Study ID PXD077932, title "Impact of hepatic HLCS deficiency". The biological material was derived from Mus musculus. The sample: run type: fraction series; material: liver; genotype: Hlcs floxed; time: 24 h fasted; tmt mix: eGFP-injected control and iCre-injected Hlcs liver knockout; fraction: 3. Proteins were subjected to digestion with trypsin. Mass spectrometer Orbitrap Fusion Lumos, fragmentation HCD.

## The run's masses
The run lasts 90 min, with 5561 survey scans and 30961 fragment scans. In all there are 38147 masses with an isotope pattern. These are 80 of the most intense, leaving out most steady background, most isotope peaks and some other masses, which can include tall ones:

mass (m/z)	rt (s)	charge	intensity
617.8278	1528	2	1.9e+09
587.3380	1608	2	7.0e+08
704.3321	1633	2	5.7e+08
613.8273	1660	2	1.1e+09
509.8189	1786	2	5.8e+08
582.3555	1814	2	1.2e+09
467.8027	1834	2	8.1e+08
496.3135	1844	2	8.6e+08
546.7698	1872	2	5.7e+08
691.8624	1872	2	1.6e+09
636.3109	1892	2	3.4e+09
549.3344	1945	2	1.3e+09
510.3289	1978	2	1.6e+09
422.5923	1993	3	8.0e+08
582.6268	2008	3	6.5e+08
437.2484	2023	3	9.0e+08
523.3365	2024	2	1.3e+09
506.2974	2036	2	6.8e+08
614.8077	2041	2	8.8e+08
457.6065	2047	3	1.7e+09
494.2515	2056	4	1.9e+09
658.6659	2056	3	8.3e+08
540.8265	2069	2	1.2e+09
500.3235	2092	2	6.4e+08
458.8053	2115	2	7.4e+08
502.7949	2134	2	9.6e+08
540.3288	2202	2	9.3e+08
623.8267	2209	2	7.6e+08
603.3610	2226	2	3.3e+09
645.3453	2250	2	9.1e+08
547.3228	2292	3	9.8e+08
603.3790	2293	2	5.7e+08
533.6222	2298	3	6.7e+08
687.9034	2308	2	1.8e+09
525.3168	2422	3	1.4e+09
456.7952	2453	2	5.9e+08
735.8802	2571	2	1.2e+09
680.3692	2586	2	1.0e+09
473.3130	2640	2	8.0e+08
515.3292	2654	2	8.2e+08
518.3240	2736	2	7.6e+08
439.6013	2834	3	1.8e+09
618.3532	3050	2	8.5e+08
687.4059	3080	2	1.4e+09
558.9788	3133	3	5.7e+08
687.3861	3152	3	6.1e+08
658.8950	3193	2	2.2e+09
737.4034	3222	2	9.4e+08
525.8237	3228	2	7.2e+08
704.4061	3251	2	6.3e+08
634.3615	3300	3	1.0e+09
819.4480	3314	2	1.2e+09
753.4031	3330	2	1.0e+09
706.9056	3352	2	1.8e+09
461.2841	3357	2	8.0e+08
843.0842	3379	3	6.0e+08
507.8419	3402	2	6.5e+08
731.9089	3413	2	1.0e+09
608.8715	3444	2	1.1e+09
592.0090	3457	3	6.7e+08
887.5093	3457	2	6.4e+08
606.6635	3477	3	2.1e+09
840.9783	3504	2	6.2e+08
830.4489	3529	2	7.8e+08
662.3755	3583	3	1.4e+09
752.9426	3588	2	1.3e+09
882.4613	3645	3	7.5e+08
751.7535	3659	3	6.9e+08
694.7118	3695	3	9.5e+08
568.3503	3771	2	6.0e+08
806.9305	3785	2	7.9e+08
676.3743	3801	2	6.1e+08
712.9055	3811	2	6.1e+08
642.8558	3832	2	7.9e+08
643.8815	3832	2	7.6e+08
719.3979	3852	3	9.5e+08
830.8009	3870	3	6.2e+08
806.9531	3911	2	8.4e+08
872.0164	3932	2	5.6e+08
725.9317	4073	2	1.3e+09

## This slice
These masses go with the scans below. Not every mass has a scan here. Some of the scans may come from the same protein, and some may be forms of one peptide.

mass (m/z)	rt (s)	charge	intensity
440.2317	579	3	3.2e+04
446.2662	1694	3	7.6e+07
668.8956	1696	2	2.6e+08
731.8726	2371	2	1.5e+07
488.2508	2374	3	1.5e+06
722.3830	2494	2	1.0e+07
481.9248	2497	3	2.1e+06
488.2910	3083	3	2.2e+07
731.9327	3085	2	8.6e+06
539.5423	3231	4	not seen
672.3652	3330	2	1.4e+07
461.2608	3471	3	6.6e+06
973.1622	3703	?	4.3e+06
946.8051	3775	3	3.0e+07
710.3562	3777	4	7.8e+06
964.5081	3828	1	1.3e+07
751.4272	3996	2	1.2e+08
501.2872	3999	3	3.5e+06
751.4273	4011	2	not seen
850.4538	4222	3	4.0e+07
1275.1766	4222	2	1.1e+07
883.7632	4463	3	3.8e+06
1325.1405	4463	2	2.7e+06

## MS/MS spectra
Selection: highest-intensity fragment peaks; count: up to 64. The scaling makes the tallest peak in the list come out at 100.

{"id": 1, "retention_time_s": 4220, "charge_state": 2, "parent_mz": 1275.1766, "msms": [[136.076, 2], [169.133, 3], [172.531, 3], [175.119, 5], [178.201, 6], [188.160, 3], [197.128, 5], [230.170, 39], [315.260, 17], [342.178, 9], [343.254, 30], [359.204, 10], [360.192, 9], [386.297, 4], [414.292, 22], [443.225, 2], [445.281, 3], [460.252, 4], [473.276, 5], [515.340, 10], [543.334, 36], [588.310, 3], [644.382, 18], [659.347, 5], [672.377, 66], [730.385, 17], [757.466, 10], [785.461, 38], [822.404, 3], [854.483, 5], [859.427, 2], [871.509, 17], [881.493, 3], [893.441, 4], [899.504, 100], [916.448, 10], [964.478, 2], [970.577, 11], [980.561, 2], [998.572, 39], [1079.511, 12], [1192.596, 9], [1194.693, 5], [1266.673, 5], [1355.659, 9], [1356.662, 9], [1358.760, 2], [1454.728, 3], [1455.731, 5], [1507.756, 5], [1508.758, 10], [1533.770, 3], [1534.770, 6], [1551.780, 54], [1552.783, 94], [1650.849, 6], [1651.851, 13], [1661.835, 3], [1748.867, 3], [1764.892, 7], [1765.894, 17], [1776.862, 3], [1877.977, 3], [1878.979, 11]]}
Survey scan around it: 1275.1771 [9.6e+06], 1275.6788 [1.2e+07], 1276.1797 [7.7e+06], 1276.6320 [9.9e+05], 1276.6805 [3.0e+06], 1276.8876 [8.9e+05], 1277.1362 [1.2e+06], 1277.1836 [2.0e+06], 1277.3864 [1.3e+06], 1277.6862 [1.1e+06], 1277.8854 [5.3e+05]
Annotated peaks: 899.504 b6, 1552.783 y14 13C, 672.377 b4, 1551.780 y14, 230.170 cleaved tag, 998.572 b7, 785.461 b5, 543.334 b3, 343.254 b1, 414.292 b2, 644.382 a4, 730.385 y7, 315.260 a1, 871.509 a6, 1079.511 y10, 970.577 a7, 757.466 a5, 916.448 y9, 359.204 y3, 515.340 a3, 342.178 y3-17, 1356.662 y12 13C, 360.192 int(PVY), 1192.596 y11, 1355.659 y12, 1764.892 y16, 1650.849 y15, 473.276 int(PVYL), 659.347 y6, 1266.673 parent-17^2+, 175.119 y1, 197.128 int(VP), 1194.693 b9, 1455.731 y13 13C, 386.297 a2, 460.252 y4, 1877.977 y17, 169.133 int(VP-28), 588.310 y5, 881.493 b6-18, 1454.728 y13, 1533.770 y14-18, 136.076 imm. Y, 443.225 y4-17, 980.561 b7-18, 859.427 y8
Peptide call: [TMT6plex]-LAEELNVPVYLYGEAAQTPSR - 99%

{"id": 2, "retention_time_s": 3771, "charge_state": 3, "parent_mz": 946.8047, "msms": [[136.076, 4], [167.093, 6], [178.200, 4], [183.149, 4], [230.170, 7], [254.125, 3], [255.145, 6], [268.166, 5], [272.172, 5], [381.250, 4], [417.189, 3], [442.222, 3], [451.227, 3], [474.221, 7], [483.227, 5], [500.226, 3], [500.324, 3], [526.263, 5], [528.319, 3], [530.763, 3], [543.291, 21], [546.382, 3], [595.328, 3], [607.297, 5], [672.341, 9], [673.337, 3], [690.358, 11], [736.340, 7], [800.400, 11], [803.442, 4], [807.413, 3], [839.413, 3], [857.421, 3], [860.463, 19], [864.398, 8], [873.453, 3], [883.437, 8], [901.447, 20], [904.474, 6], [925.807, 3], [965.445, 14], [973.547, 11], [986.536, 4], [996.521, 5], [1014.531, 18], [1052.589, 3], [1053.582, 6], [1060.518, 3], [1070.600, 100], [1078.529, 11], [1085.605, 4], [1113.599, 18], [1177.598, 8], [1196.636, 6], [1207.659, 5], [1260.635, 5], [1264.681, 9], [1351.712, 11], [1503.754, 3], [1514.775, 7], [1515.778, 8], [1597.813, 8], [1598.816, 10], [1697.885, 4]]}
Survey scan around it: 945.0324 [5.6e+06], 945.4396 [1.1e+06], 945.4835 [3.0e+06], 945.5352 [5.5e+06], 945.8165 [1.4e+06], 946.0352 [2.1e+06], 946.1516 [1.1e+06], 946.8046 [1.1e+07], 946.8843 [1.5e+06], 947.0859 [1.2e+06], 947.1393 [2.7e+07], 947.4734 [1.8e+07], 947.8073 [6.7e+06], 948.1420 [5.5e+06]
Annotated peaks: 1070.600 y10, 543.291 y5, 901.447 b6-64, 860.463 y8, 1113.599 b8-64, 1014.531 b7-64, 965.445 b6, 973.547 y9, 1078.529 b7, 800.400 b5-64, 690.358 y6, 1351.712 y13, 1598.816 y15-64 13C, 1264.681 y12, 672.341 y6-18, 1177.598 b8, 1515.778 y14 13C, 1597.813 y15-64, 864.398 b5, 230.170 cleaved tag, 736.340 b4, 1514.775 y14, 255.145 y2-17, 1053.582 y10-17, 607.297 b3, 526.263 y5-17, 1260.635 b9-64, 268.166 int(PLG), 1207.659 y11, 272.172 y2, 136.076 imm. Y, 803.442 y7, 381.250 int(PLGL), 1052.589 y10-18, 673.337 y6-17, 595.328 y11-18^2+, 1060.518 b7-18, 528.319 int(PLGLF)
Peptide call: [TMT6plex]-M[Oxidation]TEEQTLVM[Oxidation]YSGHPLGLFPSSPR - 99%

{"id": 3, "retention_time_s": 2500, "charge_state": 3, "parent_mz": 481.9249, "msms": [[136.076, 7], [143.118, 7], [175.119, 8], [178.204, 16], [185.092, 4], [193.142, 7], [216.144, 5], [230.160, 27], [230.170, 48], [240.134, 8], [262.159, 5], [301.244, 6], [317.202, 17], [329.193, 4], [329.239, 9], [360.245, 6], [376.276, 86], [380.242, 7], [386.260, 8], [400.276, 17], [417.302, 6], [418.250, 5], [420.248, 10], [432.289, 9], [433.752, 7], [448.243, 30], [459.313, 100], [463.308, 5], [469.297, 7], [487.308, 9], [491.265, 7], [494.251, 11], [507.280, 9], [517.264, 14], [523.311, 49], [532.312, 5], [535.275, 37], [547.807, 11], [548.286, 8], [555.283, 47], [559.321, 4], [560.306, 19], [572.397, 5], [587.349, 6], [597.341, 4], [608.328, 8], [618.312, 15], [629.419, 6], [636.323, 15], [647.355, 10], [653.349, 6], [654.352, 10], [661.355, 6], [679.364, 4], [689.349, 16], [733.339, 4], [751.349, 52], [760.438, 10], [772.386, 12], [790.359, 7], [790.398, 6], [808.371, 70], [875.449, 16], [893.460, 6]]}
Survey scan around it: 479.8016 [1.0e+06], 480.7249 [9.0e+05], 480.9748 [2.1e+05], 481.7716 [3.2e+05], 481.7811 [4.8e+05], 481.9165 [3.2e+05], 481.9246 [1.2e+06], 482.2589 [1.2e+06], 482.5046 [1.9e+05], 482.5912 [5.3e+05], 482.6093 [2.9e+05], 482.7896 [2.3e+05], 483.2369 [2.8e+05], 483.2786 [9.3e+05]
Annotated peaks: 459.313 y2-64, 376.276 y1, 808.371 b6, 751.349 b5, 523.311 y2, 230.170 cleaved tag, 555.283 y8-18^2+, 535.275 b3, 448.243 b2, 230.160 y2-64^2+, 317.202 b1, 618.312 b4-18, 636.323 b4, 517.264 b3-18, 420.248 a2, 507.280 a3, 608.328 a4, 790.359 b6-18, 629.419 y4-64, 572.397 y3-64, 262.159 y2^2+, 733.339 b5-18
Peptide call: [TMT6plex]-SMSTDGLM[Oxidation]K[TMT6plex] - 99%

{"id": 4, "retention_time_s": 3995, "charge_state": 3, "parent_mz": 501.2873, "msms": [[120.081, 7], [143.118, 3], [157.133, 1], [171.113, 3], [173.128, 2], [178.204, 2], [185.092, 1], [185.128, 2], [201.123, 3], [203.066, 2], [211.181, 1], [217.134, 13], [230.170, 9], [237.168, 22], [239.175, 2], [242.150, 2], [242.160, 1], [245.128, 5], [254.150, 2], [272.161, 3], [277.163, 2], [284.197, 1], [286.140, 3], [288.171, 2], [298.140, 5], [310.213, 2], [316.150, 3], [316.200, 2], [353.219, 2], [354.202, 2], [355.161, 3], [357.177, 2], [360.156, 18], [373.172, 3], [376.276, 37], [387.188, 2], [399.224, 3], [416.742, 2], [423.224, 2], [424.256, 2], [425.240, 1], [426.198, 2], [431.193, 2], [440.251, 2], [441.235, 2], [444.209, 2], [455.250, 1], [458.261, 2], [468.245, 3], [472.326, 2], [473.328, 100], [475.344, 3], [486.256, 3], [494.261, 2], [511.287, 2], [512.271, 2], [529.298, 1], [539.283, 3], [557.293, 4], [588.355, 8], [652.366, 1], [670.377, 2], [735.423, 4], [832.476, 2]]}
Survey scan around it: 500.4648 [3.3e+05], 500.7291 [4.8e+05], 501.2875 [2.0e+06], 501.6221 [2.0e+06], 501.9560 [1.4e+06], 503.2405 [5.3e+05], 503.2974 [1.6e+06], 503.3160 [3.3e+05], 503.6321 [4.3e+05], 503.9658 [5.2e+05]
Annotated peaks: 473.328 y2, 376.276 y1, 237.168 y2^2+, 360.156 int(PFD), 217.134 int(PF-28), 230.170 cleaved tag, 588.355 y3, 120.081 imm. F, 298.140 int(LDS-18), 245.128 int(PF), 735.423 y4, 143.118 a2, 486.256 b5, 201.123 int(SL), 286.140 int(GLD), 316.150 int(LDS), 399.224 b4, 468.245 b5-18, 272.161 int(SLA), 373.172 int(GLDS), 171.113 b2, 832.476 y5, 173.128 int(SL-28), 670.377 b7, 431.193 int(APFD), 387.188 int(DSLA), 458.261 a5, 254.150 int(SLA-18), 185.128 int(LA), 203.066 int(DS), 416.742 y5^2+, 157.133 int(LA-28), 652.366 b7-18, 284.197 b3
Peptide call: LGLDSLAPFDPK[TMT6plex] - 98%

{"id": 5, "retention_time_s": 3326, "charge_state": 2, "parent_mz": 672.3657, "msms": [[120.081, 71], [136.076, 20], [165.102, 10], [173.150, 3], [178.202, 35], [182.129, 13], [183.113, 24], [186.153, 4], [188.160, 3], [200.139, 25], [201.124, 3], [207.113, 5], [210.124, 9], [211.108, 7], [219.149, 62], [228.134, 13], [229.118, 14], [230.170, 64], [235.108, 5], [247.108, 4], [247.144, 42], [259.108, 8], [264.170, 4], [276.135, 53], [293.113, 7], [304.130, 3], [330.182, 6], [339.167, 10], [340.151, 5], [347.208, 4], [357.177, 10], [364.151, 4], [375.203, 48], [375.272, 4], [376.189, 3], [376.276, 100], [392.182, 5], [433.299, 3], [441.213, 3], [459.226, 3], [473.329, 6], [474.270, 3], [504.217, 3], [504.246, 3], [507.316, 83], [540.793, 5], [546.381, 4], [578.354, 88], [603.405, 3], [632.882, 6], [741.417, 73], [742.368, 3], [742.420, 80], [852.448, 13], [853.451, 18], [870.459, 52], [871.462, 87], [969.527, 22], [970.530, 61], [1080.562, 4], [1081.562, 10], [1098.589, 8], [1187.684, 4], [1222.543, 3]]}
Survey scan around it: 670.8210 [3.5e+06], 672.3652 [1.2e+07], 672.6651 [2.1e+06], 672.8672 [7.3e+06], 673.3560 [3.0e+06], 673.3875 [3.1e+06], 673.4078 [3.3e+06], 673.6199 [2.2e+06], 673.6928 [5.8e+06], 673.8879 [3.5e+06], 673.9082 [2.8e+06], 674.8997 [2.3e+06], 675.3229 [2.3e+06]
Annotated peaks: 376.276 y1, 578.354 y3, 507.316 y2, 741.417 y4, 120.081 imm. F, 230.170 cleaved tag, 219.149 a2, 276.135 int(FQ), 870.459 y5, 375.203 b3, 247.144 b2, 200.139 int(QV-28), 969.527 y6, 136.076 imm. Y, 229.118 int(VE), 228.134 int(QV), 852.448 y5-18, 357.177 int(QVE), 339.167 int(QVE-18), 211.108 int(VE-18), 293.113 int(EY), 207.113 int(YA-28), 392.182 int(VEY), 235.108 int(YA), 364.151 int(EYA), 1080.562 y7-17, 347.208 a3, 474.270 b4, 201.124 int(VE-28), 504.246 int(FQVE)
Peptide call: VFQVEYAMK[TMT6plex] - 99%

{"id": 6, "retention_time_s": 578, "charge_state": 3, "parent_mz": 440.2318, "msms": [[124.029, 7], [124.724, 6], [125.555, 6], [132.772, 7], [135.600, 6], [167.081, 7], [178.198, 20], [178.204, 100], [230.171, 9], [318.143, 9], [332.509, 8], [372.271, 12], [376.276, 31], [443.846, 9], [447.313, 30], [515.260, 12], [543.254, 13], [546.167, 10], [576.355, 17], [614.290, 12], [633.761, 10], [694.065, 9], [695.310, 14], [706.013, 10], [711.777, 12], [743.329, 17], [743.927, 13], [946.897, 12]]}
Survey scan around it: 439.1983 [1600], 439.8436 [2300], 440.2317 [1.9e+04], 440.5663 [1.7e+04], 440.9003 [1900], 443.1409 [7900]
Annotated peaks: 376.276 y1, 447.313 y2, 743.329 b6, 576.355 y3, 543.254 b4, 515.260 a4, 614.290 b5, 230.171 cleaved tag
Peptide call: ERQEAEEAK[TMT6plex] - 99%

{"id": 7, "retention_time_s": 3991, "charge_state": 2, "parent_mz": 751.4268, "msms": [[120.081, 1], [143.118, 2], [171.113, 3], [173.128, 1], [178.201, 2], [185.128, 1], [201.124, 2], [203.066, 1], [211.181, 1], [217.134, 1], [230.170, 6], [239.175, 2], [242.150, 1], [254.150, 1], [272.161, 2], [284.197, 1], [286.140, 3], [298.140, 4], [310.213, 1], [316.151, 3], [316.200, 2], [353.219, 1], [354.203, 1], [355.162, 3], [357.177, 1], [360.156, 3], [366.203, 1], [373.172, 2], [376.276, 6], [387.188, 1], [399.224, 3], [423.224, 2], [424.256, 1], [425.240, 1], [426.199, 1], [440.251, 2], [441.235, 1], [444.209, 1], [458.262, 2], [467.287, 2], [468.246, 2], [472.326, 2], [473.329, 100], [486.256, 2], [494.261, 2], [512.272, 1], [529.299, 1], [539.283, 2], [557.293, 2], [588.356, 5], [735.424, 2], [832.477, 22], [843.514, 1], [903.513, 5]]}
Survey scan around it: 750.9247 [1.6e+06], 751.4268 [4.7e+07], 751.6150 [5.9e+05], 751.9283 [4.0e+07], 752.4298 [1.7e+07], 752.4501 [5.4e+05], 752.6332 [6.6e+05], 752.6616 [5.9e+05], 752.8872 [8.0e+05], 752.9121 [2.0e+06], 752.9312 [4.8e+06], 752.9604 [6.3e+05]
The same neutral mass as scan 4, in a different charge state and at about the same time. The peaks in common include that scan's b3, b4, b5, y1, y2, y3, y4 and y5.
Annotated peaks: 473.329 y2, 832.477 y5, 230.170 cleaved tag, 376.276 y1, 903.513 y6, 588.356 y3, 298.140 int(LDS-18), 286.140 int(GLD), 316.151 int(LDS), 399.224 b4, 360.156 int(PFD), 171.113 b2, 373.172 int(GLDS), 468.246 b5-18, 201.124 int(SL), 486.256 b5, 735.424 y4, 272.161 int(SLA), 143.118 a2, 458.262 a5, 173.128 int(SL-28), 203.066 int(DS), 284.197 b3, 120.081 imm. F, 387.188 int(DSLA), 185.128 int(LA), 254.150 int(SLA-18)
Peptide call: LGLDSLAPFDPK[TMT6plex] - 99%

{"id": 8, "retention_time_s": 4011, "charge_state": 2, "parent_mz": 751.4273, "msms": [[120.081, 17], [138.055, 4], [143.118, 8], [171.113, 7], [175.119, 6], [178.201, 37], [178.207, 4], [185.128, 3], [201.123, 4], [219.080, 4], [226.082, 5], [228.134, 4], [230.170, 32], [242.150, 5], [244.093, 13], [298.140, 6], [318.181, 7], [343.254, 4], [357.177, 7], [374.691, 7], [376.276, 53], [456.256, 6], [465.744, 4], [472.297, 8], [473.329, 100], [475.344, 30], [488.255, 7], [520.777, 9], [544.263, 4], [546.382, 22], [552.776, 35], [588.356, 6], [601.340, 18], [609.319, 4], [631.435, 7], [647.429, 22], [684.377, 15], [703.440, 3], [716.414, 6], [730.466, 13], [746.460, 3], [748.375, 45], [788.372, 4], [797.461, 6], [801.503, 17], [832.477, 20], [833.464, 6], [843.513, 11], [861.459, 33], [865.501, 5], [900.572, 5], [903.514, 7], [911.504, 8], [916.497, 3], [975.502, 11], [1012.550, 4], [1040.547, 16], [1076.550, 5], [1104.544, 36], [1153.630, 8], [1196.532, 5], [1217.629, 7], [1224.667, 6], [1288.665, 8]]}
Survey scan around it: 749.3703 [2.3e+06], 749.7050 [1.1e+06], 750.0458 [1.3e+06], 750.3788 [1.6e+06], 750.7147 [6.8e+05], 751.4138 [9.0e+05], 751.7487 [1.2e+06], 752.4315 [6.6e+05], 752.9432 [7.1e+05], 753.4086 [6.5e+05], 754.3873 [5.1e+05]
The same neutral mass as scan 4, in a different charge state and at about the same time. Recurring here: scan 4's b2, y1, y2, y3 and y5.
Annotated peaks: 473.329 y2, 376.276 y1, 230.170 cleaved tag, 832.477 y5, 120.081 imm. F, 143.118 a2, 171.113 b2, 903.514 y6, 588.356 y3
Peptide call: LGLDSLAPFDPK[TMT6plex] - 99%

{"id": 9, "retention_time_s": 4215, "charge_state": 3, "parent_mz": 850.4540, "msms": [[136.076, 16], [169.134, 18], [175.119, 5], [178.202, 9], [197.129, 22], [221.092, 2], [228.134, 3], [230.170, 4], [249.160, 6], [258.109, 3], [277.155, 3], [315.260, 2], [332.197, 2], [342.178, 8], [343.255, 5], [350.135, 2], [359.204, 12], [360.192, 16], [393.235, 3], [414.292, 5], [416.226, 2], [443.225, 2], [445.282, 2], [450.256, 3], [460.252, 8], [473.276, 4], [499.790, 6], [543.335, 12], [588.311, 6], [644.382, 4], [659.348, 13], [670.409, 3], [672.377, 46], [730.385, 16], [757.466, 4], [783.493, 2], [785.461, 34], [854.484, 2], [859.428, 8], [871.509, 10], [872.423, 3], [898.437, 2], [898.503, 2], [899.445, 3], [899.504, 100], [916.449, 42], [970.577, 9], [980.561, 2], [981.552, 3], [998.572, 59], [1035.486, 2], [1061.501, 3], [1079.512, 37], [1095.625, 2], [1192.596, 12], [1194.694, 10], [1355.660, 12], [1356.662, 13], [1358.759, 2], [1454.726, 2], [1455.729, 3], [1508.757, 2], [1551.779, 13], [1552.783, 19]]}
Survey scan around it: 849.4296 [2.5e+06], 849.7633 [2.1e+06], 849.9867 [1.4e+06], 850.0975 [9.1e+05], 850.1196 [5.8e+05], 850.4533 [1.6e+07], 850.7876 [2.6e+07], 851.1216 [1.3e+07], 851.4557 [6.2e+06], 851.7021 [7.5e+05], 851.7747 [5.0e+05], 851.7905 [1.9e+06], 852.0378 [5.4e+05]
The same neutral mass as scan 1, at another charge and at about the same time. The peaks in common include that scan's y7, y8, y9, y10, y11, y12, y13 and y14.
Annotated peaks: 899.504 b6, 998.572 b7, 672.377 b4, 916.449 y9, 1079.512 y10, 785.461 b5, 197.129 int(VP), 1552.783 y14 13C, 169.134 int(VP-28), 730.385 y7, 360.192 int(PVY), 136.076 imm. Y, 1551.779 y14, 659.348 y6, 1356.662 y12 13C, 1192.596 y11, 1355.660 y12, 359.204 y3, 543.335 b3, 1194.694 b9, 871.509 a6, 970.577 a7, 859.428 y8, 342.178 y3-17, 460.252 y4, 249.160 int(YL-28), 588.311 y5, 343.255 b1, 414.292 b2, 175.119 y1, 644.382 a4, 757.466 a5, 473.276 int(PVYL), 230.170 cleaved tag, 1455.729 y13 13C, 228.134 int(LN), 981.552 b7-17, 258.109 int(GEA), 1061.501 y10-18, 277.155 int(YL), 443.225 y4-17, 350.135 int(YGE), 1454.726 y13, 221.092 int(YG), 315.260 a1, 1095.625 b8, 898.437 y9-18, 980.561 b7-18
Peptide call: [TMT6plex]-LAEELNVPVYLYGEAAQTPSR - 99%

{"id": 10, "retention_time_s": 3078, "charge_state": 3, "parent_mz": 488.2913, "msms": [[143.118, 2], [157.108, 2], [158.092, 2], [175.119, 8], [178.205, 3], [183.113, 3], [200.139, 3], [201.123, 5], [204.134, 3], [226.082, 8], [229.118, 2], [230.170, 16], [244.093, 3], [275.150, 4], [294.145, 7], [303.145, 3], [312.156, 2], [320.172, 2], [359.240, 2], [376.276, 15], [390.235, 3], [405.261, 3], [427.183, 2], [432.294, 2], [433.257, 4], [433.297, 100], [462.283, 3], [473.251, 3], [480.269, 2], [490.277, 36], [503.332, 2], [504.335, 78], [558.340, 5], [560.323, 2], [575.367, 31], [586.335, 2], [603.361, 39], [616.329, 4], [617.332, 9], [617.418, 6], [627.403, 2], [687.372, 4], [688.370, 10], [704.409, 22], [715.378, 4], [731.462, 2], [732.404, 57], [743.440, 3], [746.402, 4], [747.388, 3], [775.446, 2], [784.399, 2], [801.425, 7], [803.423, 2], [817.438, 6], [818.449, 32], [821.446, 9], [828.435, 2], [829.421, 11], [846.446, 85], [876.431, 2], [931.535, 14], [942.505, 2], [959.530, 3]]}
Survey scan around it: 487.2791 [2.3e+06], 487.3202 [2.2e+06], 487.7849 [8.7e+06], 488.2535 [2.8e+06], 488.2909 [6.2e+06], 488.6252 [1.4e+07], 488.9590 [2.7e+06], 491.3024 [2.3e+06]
Annotated peaks: 433.297 y2, 846.446 b7, 504.335 y3, 732.404 b6, 603.361 b5, 490.277 b4, 818.449 a7, 575.367 a5, 704.409 a6, 230.170 cleaved tag, 376.276 y1, 931.535 a8, 829.421 b7-17, 226.082 int(EN-18), 617.418 y4, 433.257 b3, 715.378 b6-17, 473.251 b4-17, 303.145 b2-17, 244.093 int(EN), 405.261 a3, 959.530 b8, 462.283 a4, 731.462 y5, 320.172 b2, 586.335 b5-17, 828.435 b7-18, 480.269 b8^2+, 942.505 b8-17
Peptide call: RYLGIENLAGK[TMT6plex] - 99%

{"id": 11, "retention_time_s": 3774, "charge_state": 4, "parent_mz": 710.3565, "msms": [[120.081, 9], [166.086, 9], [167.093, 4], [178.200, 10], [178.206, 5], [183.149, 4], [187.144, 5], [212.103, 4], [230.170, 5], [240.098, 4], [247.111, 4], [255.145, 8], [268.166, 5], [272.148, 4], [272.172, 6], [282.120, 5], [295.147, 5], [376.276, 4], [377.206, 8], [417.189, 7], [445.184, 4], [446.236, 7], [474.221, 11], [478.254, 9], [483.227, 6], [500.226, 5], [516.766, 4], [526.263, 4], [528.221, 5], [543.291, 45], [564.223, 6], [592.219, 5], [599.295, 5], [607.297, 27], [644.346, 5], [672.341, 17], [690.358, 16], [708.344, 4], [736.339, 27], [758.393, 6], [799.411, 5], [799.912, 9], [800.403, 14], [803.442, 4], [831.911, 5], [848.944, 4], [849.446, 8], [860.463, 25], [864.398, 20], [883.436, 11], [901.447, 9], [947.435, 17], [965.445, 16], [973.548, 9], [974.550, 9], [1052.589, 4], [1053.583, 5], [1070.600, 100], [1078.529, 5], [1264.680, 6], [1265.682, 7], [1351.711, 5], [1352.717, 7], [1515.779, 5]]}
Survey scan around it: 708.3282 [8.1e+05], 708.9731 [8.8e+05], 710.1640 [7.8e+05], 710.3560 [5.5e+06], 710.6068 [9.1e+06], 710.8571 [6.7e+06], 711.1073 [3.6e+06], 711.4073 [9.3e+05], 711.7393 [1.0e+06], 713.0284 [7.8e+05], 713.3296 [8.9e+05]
Same neutral mass as scan 2, at another charge and at about the same time. The peaks in common include scan 2's y5, y6, y7, y8, y9, y10, y12 and y13.
Annotated peaks: 1070.600 y10, 543.291 y5, 736.339 b4, 607.297 b3, 860.463 y8, 864.398 b5, 947.435 b6-18, 672.341 y6-18, 690.358 y6, 965.445 b6, 800.403 b5-64, 120.081 imm. F, 974.550 y9 13C, 478.254 b2, 973.548 y9, 901.447 b6-64, 255.145 y2-17, 377.206 b1, 446.236 y4, 1352.717 y13 13C, 1265.682 y12 13C, 1264.680 y12, 272.172 y2, 282.120 int(SGH), 230.170 cleaved tag, 1351.711 y13, 268.166 int(PLG), 1053.583 y10-17, 1078.529 b7, 803.442 y7, 445.184 int(YSGH), 272.148 y5^2+, 708.344 a4, 526.263 y5-17, 247.111 int(VM[Oxidation]), 1052.589 y10-18
Peptide call: [TMT6plex]-M[Oxidation]TEEQTLVM[Oxidation]YSGHPLGLFPSSPR - 99%

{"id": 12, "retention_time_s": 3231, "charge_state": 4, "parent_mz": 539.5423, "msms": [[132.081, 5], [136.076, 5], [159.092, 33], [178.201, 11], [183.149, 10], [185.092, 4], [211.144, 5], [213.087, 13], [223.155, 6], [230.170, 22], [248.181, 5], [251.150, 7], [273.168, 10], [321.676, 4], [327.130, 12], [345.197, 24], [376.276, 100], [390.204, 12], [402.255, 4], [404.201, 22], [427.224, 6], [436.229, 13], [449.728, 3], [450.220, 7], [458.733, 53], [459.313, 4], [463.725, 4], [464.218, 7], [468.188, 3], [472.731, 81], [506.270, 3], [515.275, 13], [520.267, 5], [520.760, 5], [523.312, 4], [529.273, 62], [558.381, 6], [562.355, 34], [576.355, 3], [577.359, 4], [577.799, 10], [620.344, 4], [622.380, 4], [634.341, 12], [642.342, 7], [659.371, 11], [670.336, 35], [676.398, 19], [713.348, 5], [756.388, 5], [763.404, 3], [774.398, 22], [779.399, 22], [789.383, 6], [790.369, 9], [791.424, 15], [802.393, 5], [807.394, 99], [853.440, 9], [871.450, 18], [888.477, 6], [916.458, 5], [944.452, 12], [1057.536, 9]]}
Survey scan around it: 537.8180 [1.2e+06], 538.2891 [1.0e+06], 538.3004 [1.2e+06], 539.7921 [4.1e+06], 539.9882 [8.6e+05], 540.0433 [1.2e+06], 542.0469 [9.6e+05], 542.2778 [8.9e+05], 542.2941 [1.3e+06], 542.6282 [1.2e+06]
Annotated peaks: 376.276 y1, 807.394 b6, 472.731 b7^2+, 529.273 b8^2+, 670.336 b5, 562.355 y2, 159.092 imm. W, 345.197 b1, 774.398 y4-17, 779.399 a6, 230.170 cleaved tag, 404.201 b6^2+, 676.398 y3, 871.450 y5-17, 791.424 y4, 213.087 int(PD), 436.229 y5-17^2+, 634.341 b10^2+, 327.130 int(PDN), 944.452 b7, 659.371 y3-17, 577.799 b9^2+, 273.168 y2-17^2+, 183.149 int(LP-28), 790.369 b6-17, 1057.536 b8, 251.150 int(HL), 642.342 a5, 464.218 b7-17^2+, 888.477 y5, 789.383 b6-18, 223.155 int(HL-28), 211.144 int(LP), 520.267 b8-18^2+, 916.458 a7, 520.760 b8-17^2+, 463.725 b7-18^2+, 185.092 int(PD-28)
Peptide call: [TMT6plex]-N[Deamidated]GGPNHHLPLPDNWK[TMT6plex] - 98%

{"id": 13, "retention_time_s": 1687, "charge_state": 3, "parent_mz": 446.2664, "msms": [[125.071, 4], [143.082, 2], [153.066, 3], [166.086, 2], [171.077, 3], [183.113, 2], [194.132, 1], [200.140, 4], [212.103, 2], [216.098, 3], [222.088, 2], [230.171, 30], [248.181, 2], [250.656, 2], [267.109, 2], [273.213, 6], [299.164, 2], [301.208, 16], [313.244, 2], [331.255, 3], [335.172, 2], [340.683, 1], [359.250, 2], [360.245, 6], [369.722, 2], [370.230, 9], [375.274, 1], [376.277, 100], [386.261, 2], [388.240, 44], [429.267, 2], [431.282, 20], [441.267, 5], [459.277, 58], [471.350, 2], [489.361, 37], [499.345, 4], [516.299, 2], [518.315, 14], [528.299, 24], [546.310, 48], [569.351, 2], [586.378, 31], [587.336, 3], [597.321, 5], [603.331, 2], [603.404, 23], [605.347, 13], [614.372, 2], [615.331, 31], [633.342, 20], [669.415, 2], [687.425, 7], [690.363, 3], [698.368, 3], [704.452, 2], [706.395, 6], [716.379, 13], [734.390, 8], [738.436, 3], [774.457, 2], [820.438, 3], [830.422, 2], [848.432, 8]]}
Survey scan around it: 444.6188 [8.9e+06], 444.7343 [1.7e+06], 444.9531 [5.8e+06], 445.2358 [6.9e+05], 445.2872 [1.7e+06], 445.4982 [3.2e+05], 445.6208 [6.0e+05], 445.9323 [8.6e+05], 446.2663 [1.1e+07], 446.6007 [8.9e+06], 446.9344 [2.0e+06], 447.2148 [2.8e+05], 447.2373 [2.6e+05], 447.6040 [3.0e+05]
Annotated peaks: 376.277 y1, 459.277 b3, 546.310 b4, 388.240 b2, 489.361 y2, 615.331 b5-18, 586.378 y3-17, 230.171 cleaved tag, 528.299 b4-18, 603.404 y3, 431.282 a3, 633.342 b5, 301.208 b1, 518.315 a4, 716.379 b6-18, 605.347 a5, 370.230 b2-18, 848.432 b7, 734.390 b6, 687.425 y4-17, 360.245 a2, 706.395 a6, 273.213 a1, 441.267 b3-18, 216.098 int(TN), 820.438 a7, 704.452 y4, 359.250 y1-17, 774.457 y5-17, 471.350 y2-18, 830.422 b7-18
Peptide call: [TMT6plex]-ASASSTNLK[TMT6plex] - 99%

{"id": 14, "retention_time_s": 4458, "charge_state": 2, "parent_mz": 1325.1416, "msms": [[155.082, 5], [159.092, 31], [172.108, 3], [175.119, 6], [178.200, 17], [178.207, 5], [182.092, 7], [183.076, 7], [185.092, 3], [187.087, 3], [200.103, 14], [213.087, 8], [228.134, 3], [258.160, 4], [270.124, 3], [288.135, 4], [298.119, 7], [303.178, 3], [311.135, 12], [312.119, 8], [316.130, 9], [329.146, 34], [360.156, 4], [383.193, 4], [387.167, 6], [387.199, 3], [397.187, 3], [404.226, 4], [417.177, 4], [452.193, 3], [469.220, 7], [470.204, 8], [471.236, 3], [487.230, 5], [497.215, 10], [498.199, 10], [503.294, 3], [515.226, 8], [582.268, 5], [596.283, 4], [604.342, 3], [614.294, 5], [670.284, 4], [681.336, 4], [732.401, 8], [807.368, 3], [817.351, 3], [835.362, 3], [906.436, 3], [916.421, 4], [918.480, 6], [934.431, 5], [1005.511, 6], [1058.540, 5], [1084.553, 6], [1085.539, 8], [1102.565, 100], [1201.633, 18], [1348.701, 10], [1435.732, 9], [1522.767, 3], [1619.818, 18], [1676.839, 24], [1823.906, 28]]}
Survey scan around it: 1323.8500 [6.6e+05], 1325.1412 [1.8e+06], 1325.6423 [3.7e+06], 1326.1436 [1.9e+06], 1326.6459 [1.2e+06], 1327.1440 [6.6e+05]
Annotated peaks: 1102.565 y11, 329.146 b3, 159.092 imm. W, 1823.906 y18, 1676.839 y17, 1201.633 y12, 1619.818 y16, 200.103 b2, 311.135 b3-18, 498.199 b4-17, 1348.701 y13, 497.215 b4-18, 316.130 int(EW), 1435.732 y14, 732.401 y8, 1085.539 y11-17, 213.087 int(PD), 312.119 b3-17, 515.226 b4, 298.119 int(EW-18), 182.092 b2-18, 183.076 b2-17, 387.167 int(AEW), 918.480 y9, 1084.553 y11-18, 175.119 y1, 1005.511 y10, 155.082 int(GP), 614.294 b5, 487.230 a4, 404.226 y4, 360.156 int(PDF), 596.283 b5-18, 288.135 int(EW-28), 417.177 int(PDFG), 172.108 a2, 503.294 y5, 1522.767 y15, 604.342 y6, 303.178 y3, 387.199 y4-17, 185.092 int(PS)
Peptide call: QAEWVPDFGPSSFVPSWGATVTGAR - 99%

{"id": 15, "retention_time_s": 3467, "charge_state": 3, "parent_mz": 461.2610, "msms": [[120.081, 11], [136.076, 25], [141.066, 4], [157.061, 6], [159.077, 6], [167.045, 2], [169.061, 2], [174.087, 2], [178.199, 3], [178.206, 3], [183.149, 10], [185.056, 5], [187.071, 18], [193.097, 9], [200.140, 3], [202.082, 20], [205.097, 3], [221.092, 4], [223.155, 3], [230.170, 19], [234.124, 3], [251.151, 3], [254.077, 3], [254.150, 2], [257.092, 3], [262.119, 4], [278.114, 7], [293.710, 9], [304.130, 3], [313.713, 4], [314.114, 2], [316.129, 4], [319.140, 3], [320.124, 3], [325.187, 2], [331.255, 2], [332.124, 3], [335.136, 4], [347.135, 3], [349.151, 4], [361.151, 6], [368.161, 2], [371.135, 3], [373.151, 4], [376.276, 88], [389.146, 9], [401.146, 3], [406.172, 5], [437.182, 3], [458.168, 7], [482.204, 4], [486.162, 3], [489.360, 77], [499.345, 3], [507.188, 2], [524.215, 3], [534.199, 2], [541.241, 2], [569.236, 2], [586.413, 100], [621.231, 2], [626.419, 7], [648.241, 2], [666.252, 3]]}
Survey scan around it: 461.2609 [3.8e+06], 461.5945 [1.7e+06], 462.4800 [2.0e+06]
Annotated peaks: 586.413 y3, 376.276 y1, 489.360 y2, 136.076 imm. Y, 202.082 b2, 230.170 cleaved tag, 120.081 imm. F, 389.146 b4-17, 293.710 y3^2+, 193.097 int(GY-28), 278.114 int(YN), 406.172 b4, 185.056 b2-17, 335.136 int(GYN), 482.204 int(NFGY), 221.092 int(GY), 349.151 b3, 262.119 int(NF), 332.124 b3-17, 319.140 int(NFG), 666.252 b6-17, 234.124 int(NF-28), 205.097 int(FG), 368.161 int(FGY), 569.236 b5, 541.241 a5, 174.087 a2, 325.187 int(NIP)
Peptide call: SNFGYNIPLK[TMT6plex] - 99%

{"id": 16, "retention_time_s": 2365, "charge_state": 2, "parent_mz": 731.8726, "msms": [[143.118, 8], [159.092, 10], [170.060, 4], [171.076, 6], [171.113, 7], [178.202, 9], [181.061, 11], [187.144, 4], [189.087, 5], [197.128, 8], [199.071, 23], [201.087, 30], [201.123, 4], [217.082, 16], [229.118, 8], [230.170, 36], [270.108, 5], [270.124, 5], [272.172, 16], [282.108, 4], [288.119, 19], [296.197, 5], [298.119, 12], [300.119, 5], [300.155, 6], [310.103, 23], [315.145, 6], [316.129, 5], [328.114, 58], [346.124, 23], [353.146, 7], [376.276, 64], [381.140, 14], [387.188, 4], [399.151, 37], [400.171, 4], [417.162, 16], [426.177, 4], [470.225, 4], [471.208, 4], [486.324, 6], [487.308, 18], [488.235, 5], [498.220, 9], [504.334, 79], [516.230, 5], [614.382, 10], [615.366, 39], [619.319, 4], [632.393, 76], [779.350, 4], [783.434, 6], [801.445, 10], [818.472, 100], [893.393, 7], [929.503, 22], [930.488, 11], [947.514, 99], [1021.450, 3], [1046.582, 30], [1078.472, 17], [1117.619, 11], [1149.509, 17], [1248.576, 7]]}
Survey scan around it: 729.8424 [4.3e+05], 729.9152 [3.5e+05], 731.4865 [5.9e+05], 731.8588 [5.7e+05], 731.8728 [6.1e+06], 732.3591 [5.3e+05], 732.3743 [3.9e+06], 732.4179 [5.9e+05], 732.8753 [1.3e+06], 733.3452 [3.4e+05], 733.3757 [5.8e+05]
Annotated peaks: 818.472 y4, 947.514 y5, 504.334 y2, 632.393 y3, 376.276 y1, 328.114 b3-18, 615.366 y3-17, 399.151 b4-18, 230.170 cleaved tag, 1046.582 y6, 201.087 int(EA), 346.124 b3, 199.071 b2-18, 929.503 y5-18, 288.119 int(SEA), 487.308 y2-17, 417.162 b4, 217.082 b2, 298.119 int(EW-18), 1117.619 y7, 930.488 y5-17, 614.382 y3-18, 801.445 y4-17, 159.092 imm. W, 498.220 b5-18, 229.118 int(VE), 143.118 int(AV-28), 171.113 int(AV), 300.155 int(EAV), 486.324 y2-18, 315.145 int(WQ), 488.235 a5, 270.108 int(SEA-18), 189.087 a2, 316.129 int(EW), 516.230 b5, 201.123 int(VE-28), 387.188 int(SEAV)
Peptide call: ESEAVEWQQK[TMT6plex] - 99%

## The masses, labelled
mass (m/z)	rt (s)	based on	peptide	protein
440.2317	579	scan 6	ERQEAEEAK[TMT6plex]	Msn
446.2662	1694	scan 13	[TMT6plex]-ASASSTNLK[TMT6plex]	Cs
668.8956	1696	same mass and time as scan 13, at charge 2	[TMT6plex]-ASASSTNLK[TMT6plex]	Cs
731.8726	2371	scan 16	ESEAVEWQQK[TMT6plex]	Msn
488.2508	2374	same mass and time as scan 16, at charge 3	ESEAVEWQQK[TMT6plex]	Msn
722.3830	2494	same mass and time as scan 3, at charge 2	[TMT6plex]-SMSTDGLM[Oxidation]K[TMT6plex]	Cs
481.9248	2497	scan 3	[TMT6plex]-SMSTDGLM[Oxidation]K[TMT6plex]	Cs
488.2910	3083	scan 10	RYLGIENLAGK[TMT6plex]	Uroc1
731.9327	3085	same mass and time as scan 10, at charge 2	RYLGIENLAGK[TMT6plex]	Uroc1
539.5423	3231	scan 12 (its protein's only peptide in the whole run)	[TMT6plex]-N[Deamidated]GGPNHHLPLPDNWK[TMT6plex]	Cpn1 (rests on one peptide)
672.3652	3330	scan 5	VFQVEYAMK[TMT6plex]	Psma3
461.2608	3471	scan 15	SNFGYNIPLK[TMT6plex]	Psma3
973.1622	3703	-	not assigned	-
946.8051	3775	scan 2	[TMT6plex]-M[Oxidation]TEEQTLVM[Oxidation]YSGHPLGLFPSSPR	Uroc1
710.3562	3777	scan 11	[TMT6plex]-M[Oxidation]TEEQTLVM[Oxidation]YSGHPLGLFPSSPR	Uroc1
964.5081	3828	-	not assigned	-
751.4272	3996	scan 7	LGLDSLAPFDPK[TMT6plex]	Ftcd
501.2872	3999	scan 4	LGLDSLAPFDPK[TMT6plex]	Ftcd
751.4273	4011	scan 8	LGLDSLAPFDPK[TMT6plex]	Ftcd
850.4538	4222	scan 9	[TMT6plex]-LAEELNVPVYLYGEAAQTPSR	Ftcd
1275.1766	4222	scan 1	[TMT6plex]-LAEELNVPVYLYGEAAQTPSR	Ftcd
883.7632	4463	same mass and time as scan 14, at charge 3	QAEWVPDFGPSSFVPSWGATVTGAR	Ftcd
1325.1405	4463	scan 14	QAEWVPDFGPSSFVPSWGATVTGAR	Ftcd

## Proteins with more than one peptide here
- Scans 1, 4, 7, 8, 9 and 14: 3 peptides of Formimidoyltransferase-cyclodeaminase (Ftcd, Q91XD4). These scans cover residues 115-135, 155-179 and 307-318 of its 541 residues.
- Scans 2, 10 and 11: 2 peptides of Urocanate hydratase (Uroc1, Q8VC12). These scans cover residues 148-170 and 232-242 of its 676 residues.
- Scans 3 and 13: 2 peptides of Citrate synthase, mitochondrial (Cs, Q9CZU6). These scans cover residues 26-34 and 451-459 of its 464 residues.
- Scans 5 and 15: 2 peptides of Proteasome subunit alpha type-3 (Psma3, O70435). These scans cover residues 21-29 and 101-110 of its 255 residues.
- Scans 6 and 16: 2 peptides of Moesin (Msn, P26041). These scans cover residues 392-400 and 439-448 of its 577 residues.